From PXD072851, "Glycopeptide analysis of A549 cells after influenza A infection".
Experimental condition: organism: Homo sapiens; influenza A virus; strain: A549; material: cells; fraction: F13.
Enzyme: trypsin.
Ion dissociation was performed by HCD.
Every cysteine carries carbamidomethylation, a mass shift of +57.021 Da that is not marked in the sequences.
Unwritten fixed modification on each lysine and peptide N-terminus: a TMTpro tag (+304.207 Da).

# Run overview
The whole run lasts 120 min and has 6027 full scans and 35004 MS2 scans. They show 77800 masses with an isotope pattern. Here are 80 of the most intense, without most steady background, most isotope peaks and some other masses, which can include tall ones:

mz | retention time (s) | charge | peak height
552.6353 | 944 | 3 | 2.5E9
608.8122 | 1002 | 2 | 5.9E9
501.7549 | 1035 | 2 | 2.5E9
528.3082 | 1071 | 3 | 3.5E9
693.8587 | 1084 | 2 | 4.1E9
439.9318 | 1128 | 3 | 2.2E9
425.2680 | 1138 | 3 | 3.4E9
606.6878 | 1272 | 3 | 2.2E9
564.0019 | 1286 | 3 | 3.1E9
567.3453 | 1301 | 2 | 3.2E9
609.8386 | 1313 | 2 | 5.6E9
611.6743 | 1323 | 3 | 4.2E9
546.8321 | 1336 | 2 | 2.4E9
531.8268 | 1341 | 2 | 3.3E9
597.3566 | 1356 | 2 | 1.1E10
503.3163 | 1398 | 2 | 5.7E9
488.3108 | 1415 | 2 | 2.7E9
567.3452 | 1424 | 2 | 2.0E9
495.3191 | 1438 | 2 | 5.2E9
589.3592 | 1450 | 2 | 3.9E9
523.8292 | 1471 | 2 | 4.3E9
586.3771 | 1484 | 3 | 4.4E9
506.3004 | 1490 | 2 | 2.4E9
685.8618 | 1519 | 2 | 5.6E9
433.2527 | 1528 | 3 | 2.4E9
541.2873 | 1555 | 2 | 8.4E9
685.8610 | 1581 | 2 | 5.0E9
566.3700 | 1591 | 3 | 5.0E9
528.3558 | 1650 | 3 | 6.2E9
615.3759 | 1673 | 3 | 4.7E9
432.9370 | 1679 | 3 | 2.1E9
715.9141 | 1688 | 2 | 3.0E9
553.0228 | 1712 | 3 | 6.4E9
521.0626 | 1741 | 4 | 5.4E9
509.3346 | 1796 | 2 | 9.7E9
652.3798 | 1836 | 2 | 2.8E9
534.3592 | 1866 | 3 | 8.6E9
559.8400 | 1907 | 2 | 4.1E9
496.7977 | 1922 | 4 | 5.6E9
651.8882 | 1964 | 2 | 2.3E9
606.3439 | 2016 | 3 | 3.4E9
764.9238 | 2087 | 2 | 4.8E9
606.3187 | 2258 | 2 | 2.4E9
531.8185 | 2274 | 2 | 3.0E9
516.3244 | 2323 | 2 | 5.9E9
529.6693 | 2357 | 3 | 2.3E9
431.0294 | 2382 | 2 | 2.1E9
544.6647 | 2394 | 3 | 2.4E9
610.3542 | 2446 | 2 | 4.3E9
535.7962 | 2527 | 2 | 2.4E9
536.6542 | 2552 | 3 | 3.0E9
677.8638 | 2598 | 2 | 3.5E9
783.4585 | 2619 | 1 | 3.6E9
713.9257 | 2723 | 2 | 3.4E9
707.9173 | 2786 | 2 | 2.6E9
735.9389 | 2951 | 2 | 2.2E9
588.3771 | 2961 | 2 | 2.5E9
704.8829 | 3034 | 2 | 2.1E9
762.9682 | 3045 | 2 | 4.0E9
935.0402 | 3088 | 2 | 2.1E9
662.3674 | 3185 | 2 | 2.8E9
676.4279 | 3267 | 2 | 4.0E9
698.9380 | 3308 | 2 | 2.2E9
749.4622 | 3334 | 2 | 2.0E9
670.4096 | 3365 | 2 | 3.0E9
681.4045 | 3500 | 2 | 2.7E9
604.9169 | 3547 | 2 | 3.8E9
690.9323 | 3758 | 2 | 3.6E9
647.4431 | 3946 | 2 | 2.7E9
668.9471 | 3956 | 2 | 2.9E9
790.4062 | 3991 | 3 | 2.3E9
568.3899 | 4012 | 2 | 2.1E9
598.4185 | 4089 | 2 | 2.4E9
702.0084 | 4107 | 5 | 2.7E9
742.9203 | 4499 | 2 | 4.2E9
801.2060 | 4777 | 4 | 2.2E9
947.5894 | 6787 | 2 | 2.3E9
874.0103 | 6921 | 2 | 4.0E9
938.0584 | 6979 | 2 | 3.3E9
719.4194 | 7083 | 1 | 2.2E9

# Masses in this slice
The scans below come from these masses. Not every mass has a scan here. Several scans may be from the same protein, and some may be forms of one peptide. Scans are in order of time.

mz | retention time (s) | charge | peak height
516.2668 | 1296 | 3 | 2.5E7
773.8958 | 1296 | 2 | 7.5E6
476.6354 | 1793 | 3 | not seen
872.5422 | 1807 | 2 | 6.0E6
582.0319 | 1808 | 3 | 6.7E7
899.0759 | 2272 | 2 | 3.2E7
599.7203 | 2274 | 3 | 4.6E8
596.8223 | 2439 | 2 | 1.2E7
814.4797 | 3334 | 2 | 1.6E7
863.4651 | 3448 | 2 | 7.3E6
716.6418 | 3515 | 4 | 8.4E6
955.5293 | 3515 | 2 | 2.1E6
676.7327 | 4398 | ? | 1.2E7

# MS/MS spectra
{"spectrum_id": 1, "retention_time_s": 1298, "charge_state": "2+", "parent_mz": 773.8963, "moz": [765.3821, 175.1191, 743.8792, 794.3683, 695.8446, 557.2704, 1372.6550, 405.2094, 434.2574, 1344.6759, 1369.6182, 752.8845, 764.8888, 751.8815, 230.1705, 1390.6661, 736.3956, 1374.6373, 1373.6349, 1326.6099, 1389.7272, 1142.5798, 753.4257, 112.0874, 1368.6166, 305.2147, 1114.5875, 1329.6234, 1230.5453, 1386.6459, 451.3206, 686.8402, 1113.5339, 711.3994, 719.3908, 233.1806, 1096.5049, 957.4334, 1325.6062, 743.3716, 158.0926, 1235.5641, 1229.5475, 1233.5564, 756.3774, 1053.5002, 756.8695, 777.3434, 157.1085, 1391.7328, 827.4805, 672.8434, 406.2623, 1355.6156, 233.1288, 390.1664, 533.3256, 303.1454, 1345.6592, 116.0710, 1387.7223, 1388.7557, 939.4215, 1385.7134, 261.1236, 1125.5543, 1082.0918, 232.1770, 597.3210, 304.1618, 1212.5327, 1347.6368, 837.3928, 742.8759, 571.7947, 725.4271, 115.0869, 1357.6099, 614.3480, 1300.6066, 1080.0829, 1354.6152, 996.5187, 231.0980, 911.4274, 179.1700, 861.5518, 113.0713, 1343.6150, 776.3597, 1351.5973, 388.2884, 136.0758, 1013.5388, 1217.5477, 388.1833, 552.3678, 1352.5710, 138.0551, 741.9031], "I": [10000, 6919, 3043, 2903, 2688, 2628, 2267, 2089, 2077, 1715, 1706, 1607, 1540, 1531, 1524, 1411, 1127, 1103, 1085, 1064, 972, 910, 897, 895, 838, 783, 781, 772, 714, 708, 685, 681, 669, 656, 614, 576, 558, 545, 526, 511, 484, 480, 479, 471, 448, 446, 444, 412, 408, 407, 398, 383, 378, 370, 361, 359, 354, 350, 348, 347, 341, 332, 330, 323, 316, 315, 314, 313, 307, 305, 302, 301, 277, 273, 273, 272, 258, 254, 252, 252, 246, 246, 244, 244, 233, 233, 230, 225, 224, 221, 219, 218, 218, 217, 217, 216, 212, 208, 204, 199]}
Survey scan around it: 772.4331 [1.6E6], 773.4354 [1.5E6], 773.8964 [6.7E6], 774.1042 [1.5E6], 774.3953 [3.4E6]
Candidate sequences:
  EYRPYETER: secure
Protein: Intracellular hyaluronan-binding protein 4 (HABP4, Q5JVS0)
What each peak is: 112.09: imm R-NH3, 136.08: imm Y, 157.11: y1-H2O, 158.09: y1-NH3, 175.12: y1, 231.10: int. ET, 233.13: int. PY-CO, 261.12: int. PY, 304.16: y2, 305.21: cleaved tag, 388.18: y3-NH3, 390.17: int. PYE, 405.21: y3, 406.26: a1, 434.26: b1, 557.27: y8^2, 571.79: b6^2, 597.32: b2, 686.84: b8^2, 725.43: a3, 736.40: b3-NH3, 753.43: b3, 764.89: p-H2O^2, 765.38: p-NH3^2, 776.36: y6-H2O, 777.34: y6-NH3, 794.37: y6, 996.52: b5-NH3, 1013.54: b5, 1096.50: y8-NH3, 1113.53: y8, 1114.59: a6, 1125.55: b6-NH3, 1142.58: b6

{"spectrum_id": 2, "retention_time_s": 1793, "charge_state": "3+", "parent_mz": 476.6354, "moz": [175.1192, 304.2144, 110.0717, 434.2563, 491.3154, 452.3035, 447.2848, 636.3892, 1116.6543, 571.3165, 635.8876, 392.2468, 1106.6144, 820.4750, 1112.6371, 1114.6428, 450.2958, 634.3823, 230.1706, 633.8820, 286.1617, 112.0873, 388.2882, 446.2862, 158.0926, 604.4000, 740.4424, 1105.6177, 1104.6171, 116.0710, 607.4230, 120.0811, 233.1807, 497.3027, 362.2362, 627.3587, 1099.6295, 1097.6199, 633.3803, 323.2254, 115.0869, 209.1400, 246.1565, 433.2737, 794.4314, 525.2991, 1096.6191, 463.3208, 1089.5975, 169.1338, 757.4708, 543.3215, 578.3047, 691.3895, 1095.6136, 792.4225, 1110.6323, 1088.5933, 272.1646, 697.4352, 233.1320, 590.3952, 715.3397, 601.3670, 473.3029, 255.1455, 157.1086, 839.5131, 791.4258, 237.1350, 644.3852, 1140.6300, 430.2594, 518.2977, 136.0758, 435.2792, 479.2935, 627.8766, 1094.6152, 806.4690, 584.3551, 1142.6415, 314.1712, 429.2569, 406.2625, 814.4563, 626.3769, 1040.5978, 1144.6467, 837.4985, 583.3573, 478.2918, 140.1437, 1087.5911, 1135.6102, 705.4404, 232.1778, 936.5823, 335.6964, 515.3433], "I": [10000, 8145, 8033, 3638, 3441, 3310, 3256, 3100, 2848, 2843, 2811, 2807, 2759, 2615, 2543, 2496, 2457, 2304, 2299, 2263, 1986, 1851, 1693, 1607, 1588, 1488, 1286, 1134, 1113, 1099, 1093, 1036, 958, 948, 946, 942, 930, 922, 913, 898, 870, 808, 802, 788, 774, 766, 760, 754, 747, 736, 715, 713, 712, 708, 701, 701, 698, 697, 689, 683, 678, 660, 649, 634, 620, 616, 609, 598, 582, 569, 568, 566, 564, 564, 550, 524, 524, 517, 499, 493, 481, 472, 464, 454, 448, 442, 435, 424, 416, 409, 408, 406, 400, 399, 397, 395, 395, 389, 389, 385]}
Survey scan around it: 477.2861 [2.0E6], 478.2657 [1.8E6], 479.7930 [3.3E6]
Candidate sequences:
  SVLTDKR via the M+1 peak: secure
Protein: Histone-lysine N-methyltransferase 2B (KMT2B, Q9UMN6)
What each peak is: 112.09: imm R-NH3, 157.11: y1-H2O, 158.09: y1-NH3, 175.12: y1, 304.21: y2^2, 392.25: b1, 463.32: a2, 473.30: b2-H2O, 491.32: b2, 590.40: y2-NH3, 604.40: b3, 607.42: y2, 705.44: b4, 806.47: y4-NH3, 820.48: b5, 936.58: y5

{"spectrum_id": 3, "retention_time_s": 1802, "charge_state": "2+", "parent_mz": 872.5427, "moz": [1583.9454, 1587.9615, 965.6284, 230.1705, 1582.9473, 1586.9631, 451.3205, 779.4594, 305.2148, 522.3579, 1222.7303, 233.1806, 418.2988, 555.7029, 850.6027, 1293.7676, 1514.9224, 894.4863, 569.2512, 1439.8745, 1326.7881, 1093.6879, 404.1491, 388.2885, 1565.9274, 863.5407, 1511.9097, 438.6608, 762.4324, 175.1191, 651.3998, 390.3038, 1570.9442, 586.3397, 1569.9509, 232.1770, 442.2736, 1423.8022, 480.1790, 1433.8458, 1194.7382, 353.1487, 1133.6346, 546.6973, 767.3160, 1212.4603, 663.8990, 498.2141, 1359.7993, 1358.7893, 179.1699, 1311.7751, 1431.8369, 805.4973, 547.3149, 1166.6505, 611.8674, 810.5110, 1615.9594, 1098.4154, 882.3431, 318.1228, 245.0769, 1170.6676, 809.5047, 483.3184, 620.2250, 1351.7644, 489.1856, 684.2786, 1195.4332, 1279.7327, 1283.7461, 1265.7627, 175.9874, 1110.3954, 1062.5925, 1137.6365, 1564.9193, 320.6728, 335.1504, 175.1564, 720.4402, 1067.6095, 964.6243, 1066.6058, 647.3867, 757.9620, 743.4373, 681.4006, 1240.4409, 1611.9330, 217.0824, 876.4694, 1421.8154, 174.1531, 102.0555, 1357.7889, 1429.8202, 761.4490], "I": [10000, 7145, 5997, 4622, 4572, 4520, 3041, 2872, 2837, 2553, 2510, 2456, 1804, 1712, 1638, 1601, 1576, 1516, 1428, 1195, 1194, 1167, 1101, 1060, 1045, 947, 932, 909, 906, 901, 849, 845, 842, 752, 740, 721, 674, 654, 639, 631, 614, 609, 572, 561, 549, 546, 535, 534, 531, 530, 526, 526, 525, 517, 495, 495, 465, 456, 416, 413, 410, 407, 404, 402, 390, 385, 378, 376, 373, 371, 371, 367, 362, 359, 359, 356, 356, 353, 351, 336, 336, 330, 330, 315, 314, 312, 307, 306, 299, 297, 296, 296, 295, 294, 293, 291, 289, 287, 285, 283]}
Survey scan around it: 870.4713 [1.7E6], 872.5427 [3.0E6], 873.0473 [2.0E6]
Candidate sequences:
  LKDQEAK: secure
Protein: Peptidyl-prolyl cis-trans isomerase FKBP9 (FKBP9, O95302) (or a close relative)
What each peak is: 102.06: imm E, 305.21: cleaved tag, 390.30: a1, 418.30: b1, 451.32: y1, 522.36: y2, 611.87: b5^2, 647.39: b6^2, 651.40: y3, 663.90: y6^2, 761.45: y4-H2O, 762.43: y4-NH3, 779.46: y4, 850.60: b2, 863.54: p-H2O^2, 876.47: y5-H2O, 894.49: y5, 965.63: b3, 1093.69: b4, 1194.74: a5, 1222.73: b5, 1293.77: b6, 1326.79: y6

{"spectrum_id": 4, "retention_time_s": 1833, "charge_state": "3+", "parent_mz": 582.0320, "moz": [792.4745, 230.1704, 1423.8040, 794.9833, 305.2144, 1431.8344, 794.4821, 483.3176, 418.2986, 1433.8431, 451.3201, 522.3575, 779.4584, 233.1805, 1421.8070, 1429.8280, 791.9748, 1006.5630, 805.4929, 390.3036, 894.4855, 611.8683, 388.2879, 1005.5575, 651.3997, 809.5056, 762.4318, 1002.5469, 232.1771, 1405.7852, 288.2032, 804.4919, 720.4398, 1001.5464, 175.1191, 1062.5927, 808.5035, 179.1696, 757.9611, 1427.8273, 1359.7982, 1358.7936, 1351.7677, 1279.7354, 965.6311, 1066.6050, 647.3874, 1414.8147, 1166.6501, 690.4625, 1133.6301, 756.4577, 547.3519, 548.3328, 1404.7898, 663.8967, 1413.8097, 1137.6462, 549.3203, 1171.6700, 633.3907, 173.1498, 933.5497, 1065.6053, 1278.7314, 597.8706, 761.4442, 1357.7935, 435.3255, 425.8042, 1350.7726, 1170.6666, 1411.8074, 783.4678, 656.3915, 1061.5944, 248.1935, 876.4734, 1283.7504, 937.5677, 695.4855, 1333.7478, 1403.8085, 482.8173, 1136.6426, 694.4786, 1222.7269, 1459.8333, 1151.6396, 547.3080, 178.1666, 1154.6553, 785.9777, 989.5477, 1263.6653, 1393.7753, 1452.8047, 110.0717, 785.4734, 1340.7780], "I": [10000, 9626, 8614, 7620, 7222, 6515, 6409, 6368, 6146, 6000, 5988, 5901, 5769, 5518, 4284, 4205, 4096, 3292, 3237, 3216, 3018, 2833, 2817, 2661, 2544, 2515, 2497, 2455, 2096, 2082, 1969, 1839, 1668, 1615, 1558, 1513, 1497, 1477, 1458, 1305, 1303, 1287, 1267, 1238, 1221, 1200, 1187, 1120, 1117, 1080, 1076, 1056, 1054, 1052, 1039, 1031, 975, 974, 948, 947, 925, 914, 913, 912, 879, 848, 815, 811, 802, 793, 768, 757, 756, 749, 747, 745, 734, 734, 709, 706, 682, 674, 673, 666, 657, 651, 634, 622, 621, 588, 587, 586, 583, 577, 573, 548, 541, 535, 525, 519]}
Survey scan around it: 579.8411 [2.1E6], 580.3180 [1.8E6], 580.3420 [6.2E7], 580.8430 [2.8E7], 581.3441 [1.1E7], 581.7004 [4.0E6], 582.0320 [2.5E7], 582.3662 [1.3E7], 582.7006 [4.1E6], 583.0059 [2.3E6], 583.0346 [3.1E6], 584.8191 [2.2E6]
Same neutral mass as scan 3, at another charge. The peaks in common include that scan's b5^2, b6^2, y1, y2, y3, y4, y5 and y6^2.
Candidate sequences:
  LKDQEAK: secure
Protein: Peptidyl-prolyl cis-trans isomerase FKBP9 (FKBP9, O95302) (or a close relative)
What each peak is: 305.21: cleaved tag, 390.30: a1, 418.30: b1, 425.80: b2^2, 451.32: y1, 483.32: b3^2, 522.36: y2, 547.35: b4^2, 611.87: b5^2, 633.39: y3-H2O, 647.39: b6^2, 651.40: y3, 663.90: y6^2, 761.44: y4-H2O, 762.43: y4-NH3, 779.46: y4, 876.47: y5-H2O, 894.49: y5, 965.63: b3, 1222.73: b5

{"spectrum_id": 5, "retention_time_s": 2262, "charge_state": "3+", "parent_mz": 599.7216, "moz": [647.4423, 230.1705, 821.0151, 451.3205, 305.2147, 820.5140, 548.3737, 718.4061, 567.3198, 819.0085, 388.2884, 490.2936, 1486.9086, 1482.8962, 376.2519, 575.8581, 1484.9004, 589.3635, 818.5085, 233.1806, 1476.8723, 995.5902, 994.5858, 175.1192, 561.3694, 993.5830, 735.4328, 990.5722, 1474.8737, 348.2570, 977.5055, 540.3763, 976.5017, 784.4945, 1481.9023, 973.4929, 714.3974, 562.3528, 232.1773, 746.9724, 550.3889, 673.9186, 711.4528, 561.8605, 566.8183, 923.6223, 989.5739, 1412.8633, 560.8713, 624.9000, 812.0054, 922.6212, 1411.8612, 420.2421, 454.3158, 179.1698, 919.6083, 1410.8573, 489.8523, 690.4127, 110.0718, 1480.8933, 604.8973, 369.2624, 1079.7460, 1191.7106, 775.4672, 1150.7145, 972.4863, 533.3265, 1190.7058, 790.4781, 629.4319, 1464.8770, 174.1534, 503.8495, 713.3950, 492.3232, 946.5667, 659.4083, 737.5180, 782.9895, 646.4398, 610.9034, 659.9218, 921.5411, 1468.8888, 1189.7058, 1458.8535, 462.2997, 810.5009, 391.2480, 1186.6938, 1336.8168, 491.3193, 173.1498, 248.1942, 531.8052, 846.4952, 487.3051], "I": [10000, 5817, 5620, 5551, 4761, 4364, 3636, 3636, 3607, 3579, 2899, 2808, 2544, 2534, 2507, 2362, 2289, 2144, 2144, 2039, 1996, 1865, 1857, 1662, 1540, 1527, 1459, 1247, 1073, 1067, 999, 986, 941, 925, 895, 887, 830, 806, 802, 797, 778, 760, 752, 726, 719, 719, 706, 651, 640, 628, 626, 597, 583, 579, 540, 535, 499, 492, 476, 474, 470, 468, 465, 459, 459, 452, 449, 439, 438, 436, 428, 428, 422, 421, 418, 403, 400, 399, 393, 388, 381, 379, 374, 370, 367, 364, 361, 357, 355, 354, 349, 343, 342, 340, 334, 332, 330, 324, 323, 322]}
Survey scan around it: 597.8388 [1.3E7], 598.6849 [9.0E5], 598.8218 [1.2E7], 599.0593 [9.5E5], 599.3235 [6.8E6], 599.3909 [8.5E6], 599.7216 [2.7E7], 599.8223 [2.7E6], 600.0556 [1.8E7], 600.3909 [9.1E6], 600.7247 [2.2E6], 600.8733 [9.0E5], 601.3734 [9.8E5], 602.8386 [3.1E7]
Candidate sequences:
  ANVEKPVK: secure
Protein: Golgi reassembly-stacking protein 1 (GORASP1, Q9BQQ3) (or a close relative)
What each peak is: 305.21: cleaved tag, 348.26: a1, 376.25: b1, 451.32: y1, 462.30: a2, 490.29: b2, 540.38: y4^2, 550.39: y2, 561.37: a3, 575.86: b5^2, 589.36: b3, 604.90: y5^2, 629.43: y3-H2O, 647.44: y3, 659.41: int. EKP, 673.92: b7^2, 690.41: a4, 711.45: y7^2, 718.41: b4, 775.47: int. NVEK, 1079.75: y4, 1150.71: b5

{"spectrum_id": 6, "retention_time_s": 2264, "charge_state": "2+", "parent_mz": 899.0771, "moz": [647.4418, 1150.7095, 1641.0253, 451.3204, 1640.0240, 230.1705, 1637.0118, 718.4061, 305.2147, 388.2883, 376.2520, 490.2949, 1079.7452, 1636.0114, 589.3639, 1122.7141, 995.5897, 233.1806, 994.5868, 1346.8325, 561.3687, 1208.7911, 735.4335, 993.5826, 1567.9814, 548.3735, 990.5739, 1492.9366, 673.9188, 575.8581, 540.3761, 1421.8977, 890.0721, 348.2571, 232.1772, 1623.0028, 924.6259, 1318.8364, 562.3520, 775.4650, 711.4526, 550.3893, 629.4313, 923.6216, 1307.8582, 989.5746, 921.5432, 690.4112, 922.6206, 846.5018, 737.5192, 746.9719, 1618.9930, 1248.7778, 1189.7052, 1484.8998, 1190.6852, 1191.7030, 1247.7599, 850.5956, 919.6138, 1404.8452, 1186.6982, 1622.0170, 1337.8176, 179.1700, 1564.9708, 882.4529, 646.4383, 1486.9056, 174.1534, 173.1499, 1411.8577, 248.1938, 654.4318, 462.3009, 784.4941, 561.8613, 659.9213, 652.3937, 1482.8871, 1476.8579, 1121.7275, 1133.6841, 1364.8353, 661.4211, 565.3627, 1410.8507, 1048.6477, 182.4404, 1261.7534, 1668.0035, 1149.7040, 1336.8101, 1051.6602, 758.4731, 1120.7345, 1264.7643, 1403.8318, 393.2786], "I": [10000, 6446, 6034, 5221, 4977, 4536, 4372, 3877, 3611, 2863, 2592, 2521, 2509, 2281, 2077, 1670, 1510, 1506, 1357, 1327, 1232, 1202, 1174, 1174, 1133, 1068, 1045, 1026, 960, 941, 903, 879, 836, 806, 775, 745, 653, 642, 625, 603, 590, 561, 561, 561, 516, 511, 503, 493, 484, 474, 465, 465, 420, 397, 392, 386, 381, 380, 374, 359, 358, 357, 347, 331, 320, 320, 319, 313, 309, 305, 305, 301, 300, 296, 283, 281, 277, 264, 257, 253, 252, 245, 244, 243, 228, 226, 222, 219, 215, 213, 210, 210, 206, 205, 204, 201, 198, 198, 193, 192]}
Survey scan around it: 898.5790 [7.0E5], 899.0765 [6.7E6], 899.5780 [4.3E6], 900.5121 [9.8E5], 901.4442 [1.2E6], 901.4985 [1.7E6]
The same neutral mass as scan 5, at another charge and at about the same time. Recurring here: scan 5's b5^2, b7^2, y1, y2, y3, y4, y4^2 and y7^2.
Candidate sequences:
  ANVEKPVK: secure
Protein: Golgi reassembly-stacking protein 1 (GORASP1, Q9BQQ3) (or a close relative)
What each peak is: 305.21: cleaved tag, 348.26: a1, 376.25: b1, 451.32: y1, 462.30: a2, 490.29: b2, 540.38: y4^2, 550.39: y2, 561.37: a3, 562.35: int. EK, 575.86: b5^2, 589.36: b3, 629.43: y3-H2O, 647.44: y3, 654.43: y6^2, 661.42: int. VEK, 673.92: b7^2, 690.41: a4, 711.45: y7^2, 718.41: b4, 758.47: int. VEKP, 775.47: int. NVEK, 890.07: p-H2O^2, 1079.75: y4, 1122.71: a5, 1133.68: b5-NH3, 1150.71: b5, 1208.79: y5, 1247.76: b6, 1307.86: y6, 1318.84: a7, 1346.83: b7, 1421.90: y7

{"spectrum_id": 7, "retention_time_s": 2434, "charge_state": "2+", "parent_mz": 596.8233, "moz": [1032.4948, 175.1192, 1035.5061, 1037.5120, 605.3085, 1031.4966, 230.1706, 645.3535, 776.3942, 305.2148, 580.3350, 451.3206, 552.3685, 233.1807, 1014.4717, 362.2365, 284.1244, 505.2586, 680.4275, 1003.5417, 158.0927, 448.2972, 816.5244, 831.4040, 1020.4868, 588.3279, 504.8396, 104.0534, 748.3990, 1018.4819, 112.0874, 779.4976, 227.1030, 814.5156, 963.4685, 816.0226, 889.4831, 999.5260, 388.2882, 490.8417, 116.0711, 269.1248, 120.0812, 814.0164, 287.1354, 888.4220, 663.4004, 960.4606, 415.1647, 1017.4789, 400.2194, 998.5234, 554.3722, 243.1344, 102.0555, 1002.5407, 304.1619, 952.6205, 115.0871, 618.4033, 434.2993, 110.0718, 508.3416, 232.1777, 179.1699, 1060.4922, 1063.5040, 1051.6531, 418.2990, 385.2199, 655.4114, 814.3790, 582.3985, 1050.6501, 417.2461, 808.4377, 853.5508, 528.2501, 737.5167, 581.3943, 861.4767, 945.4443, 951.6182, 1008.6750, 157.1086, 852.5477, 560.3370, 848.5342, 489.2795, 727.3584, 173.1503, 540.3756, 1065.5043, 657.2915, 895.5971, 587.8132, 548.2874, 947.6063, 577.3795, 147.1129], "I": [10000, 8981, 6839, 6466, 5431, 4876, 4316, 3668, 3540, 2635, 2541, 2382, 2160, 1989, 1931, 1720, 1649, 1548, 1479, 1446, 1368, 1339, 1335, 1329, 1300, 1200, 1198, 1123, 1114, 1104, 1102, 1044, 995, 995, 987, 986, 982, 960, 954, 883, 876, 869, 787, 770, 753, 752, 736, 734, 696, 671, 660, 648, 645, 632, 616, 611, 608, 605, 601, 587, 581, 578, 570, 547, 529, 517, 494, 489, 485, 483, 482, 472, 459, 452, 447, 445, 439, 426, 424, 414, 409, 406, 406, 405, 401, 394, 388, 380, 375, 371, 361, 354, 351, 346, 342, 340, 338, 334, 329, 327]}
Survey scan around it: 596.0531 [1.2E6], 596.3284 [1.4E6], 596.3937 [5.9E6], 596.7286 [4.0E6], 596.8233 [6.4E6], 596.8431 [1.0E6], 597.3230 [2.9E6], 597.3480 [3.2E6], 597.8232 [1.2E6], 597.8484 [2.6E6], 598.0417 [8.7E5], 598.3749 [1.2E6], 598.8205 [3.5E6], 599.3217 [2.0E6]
Candidate sequences:
  GPEGMLER: secure
Protein: Intracellular hyaluronan-binding protein 4 (HABP4, Q5JVS0)
What each peak is: 102.06: imm E, 104.05: imm M, 112.09: imm R-NH3, 157.11: y1-H2O, 158.09: y1-NH3, 175.12: y1, 284.12: int. PEG, 287.14: y2-NH3, 304.16: y2, 305.21: cleaved tag, 362.24: b1, 400.22: y3-NH3, 415.16: int. PEGM, 417.25: y3, 528.25: int. PEGML, 548.29: y4, 560.34: a3, 587.81: p-H2O^2, 588.33: b3, 605.31: y5, 645.35: b4, 657.29: int. PEGMLE, 748.40: a5, 776.39: b5, 814.38: y7-NH3, 831.40: y7, 889.48: b6

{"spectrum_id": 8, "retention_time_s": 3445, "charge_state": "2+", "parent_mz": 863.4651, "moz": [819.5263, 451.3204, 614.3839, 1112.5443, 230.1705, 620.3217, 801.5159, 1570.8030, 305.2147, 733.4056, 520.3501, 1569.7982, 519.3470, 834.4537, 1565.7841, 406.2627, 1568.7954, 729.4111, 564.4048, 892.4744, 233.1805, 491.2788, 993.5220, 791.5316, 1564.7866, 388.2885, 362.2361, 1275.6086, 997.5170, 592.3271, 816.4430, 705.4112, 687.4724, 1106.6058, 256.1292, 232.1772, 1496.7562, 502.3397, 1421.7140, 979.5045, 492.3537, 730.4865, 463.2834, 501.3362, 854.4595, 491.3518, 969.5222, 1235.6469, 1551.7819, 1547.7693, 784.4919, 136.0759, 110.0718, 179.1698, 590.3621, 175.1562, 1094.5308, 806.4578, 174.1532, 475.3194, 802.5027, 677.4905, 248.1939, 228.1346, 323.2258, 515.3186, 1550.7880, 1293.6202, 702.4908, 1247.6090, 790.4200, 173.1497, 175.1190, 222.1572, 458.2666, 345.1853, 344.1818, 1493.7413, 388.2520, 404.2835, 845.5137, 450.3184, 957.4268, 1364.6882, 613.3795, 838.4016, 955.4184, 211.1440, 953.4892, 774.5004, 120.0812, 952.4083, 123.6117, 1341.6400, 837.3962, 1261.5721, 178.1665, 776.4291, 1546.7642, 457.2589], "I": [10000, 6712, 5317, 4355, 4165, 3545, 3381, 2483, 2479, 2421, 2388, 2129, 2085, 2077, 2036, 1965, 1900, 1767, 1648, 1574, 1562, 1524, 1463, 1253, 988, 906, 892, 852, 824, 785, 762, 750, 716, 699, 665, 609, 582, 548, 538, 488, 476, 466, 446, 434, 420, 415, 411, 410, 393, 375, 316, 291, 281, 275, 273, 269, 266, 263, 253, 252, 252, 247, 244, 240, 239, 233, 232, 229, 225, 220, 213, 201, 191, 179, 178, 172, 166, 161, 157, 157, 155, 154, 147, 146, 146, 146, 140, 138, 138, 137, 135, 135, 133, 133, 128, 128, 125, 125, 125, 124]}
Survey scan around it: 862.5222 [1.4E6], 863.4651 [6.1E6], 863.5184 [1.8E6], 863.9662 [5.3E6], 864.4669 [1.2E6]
Candidate sequences:
  GEELTYDYK: secure
Protein: Histone-lysine N-methyltransferase 2B (KMT2B, Q9UMN6) (or a close relative)
What each peak is: 136.08: imm Y, 305.21: cleaved tag, 344.18: int. ELT, 362.24: b1, 451.32: y1, 463.28: a2, 491.28: b2, 592.33: a3, 614.38: y2, 620.32: b3, 705.41: a4, 729.41: y3, 733.41: b4, 806.46: a5, 816.44: b5-H2O, 834.45: b5, 854.46: p-H2O^2, 892.47: y4, 969.52: a6, 979.50: b6-H2O, 993.52: y5, 997.52: b6, 1094.53: b7-H2O, 1106.61: y6, 1112.54: b7, 1235.65: y7, 1247.61: a8, 1275.61: b8, 1364.69: y8

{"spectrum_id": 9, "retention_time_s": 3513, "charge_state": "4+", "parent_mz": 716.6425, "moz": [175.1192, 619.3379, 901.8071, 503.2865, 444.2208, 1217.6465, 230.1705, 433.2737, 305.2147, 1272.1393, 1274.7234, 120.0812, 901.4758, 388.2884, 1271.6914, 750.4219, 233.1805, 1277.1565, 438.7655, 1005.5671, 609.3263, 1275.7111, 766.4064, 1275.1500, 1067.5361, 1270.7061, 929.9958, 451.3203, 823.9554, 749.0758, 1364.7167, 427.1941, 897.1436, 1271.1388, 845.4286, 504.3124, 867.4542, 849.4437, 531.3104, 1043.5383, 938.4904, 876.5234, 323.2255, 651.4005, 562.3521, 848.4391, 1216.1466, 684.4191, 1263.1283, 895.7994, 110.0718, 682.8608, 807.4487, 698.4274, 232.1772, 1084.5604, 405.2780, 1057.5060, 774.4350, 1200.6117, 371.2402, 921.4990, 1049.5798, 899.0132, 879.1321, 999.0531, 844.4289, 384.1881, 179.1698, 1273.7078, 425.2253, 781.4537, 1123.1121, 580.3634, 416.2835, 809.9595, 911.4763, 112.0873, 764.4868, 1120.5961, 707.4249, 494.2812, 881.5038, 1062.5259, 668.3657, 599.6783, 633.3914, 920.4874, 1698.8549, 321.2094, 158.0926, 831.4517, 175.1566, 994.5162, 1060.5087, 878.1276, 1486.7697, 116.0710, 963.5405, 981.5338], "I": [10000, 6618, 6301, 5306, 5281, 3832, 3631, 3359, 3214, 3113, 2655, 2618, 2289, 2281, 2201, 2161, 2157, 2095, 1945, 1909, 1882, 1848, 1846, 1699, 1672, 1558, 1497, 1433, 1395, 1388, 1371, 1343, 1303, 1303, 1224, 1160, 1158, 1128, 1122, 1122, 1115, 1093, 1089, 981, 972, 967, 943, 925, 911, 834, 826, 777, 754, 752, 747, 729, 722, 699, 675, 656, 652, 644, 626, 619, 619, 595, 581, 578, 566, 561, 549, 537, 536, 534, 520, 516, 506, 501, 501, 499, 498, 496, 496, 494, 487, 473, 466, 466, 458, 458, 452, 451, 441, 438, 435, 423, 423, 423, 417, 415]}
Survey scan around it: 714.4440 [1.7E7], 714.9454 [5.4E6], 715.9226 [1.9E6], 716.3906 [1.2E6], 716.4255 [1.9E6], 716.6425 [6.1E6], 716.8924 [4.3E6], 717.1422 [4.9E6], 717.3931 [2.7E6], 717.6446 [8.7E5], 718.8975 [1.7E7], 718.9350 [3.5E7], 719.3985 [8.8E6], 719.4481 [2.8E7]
Candidate sequences:
  QADFTAEKFPDEKPGDR: secure
Protein: Intracellular hyaluronan-binding protein 4 (HABP4, Q5JVS0)
What each peak is: 112.09: imm R-NH3, 120.08: imm F, 158.09: y1-NH3, 175.12: y1, 305.21: cleaved tag, 405.28: a1, 427.19: y4-NH3, 433.27: b1, 438.77: y5^2, 444.22: y4, 494.28: y6-H2O^2, 503.29: y6^2, 504.31: b2, 562.35: int. EK, 599.68: y10^3, 609.33: y8^2, 619.34: b3, 633.39: int. AEK, 682.86: y9^2, 749.08: y14^3, 750.42: b8^2, 766.41: b4, 774.44: int. PDEK, 807.45: b13^3, 823.96: b9^2, 849.44: b5-H2O, 867.45: b5, 876.52: y5, 897.14: b16^3, 899.01: y10^2, 920.49: b6-H2O, 930.00: b11^2, 938.49: b6, 963.54: y11^2, 994.52: b12^2, 999.05: y12^2, 1005.57: y6, 1049.58: y13^2, 1067.54: b7, 1120.60: y7, 1123.11: y14^2, 1200.61: y8-NH3, 1216.15: y16^2, 1217.65: y8, 1364.72: y9

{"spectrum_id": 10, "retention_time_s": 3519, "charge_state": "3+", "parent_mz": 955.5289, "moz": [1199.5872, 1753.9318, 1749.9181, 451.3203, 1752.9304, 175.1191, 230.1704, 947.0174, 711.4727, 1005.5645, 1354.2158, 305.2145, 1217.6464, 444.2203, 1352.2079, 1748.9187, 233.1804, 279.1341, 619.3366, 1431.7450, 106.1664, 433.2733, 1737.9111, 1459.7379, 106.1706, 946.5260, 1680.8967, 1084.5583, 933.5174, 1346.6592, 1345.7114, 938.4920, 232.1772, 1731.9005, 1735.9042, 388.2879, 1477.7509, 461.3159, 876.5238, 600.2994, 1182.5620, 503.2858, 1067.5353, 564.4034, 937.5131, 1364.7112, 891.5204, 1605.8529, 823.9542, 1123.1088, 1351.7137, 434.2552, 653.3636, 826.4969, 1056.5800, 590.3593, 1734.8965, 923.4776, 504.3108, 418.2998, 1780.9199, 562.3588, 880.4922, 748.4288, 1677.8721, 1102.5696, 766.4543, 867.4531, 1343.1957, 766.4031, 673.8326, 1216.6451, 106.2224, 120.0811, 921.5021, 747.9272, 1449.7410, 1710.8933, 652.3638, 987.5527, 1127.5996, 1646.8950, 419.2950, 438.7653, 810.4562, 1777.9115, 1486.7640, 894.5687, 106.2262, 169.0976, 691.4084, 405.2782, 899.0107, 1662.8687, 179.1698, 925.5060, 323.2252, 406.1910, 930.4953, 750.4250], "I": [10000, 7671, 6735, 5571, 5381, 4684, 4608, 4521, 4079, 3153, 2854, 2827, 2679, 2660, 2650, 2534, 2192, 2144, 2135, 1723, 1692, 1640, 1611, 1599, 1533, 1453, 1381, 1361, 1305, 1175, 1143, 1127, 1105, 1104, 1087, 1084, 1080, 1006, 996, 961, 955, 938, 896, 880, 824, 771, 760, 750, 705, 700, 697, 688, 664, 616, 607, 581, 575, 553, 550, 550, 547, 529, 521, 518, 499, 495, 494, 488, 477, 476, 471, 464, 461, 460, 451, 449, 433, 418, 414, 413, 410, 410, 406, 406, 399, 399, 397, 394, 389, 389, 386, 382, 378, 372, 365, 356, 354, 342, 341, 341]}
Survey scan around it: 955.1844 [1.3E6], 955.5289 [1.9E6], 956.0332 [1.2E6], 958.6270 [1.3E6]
Candidate sequences:
  QADFTAEKFPDEKPGDR via the M+1 peak: probable
Protein: Intracellular hyaluronan-binding protein 4 (HABP4, Q5JVS0)
What each peak is: 120.08: imm F, 175.12: y1, 305.21: cleaved tag, 405.28: a1, 433.27: b1, 438.77: y5^2, 444.22: y4, 503.29: y6^2, 504.31: b2, 619.34: b3, 750.43: b8^2, 766.40: b4, 823.95: b9^2, 867.45: b5, 876.52: y5, 899.01: y10^2, 938.49: b6, 987.55: y6-H2O, 1005.56: y6, 1067.54: b7, 1123.11: y14^2, 1217.65: y8, 1364.71: y9, 1646.90: b9

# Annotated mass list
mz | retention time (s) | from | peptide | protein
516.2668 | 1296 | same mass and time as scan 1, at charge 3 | EYRPYETER | HABP4
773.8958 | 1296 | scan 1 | EYRPYETER | HABP4
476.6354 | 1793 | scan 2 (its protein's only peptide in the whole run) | SVLTDKR via the M+1 peak | KMT2B (rests on one peptide)
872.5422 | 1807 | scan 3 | LKDQEAK | FKBP9 (or a close relative)
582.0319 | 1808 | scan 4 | LKDQEAK | FKBP9 (or a close relative)
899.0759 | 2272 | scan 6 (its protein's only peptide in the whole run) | ANVEKPVK | GORASP1 (or a close relative) (rests on one peptide)
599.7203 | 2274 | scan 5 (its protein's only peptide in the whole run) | ANVEKPVK | GORASP1 (or a close relative) (rests on one peptide)
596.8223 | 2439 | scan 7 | GPEGMLER | HABP4
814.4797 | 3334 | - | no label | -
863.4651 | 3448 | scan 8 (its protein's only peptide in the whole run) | GEELTYDYK | KMT2B (or a close relative) (rests on one peptide)
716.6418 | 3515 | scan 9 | QADFTAEKFPDEKPGDR | HABP4
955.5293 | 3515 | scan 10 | QADFTAEKFPDEKPGDR via the M+1 peak | HABP4
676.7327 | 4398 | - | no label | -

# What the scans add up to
- Scans 1, 7, 9 and 10: 3 peptides of Intracellular hyaluronan-binding protein 4 (HABP4, Q5JVS0). These scans cover residues 135-142 and 150-175 of its 413 residues.
- Scans 2 and 8: 2 peptides of Histone-lysine N-methyltransferase 2B (KMT2B, Q9UMN6). These scans cover residues 2611-2617 and 2683-2691 of its 2715 residues. 1 of the peptides could also come from a close relative.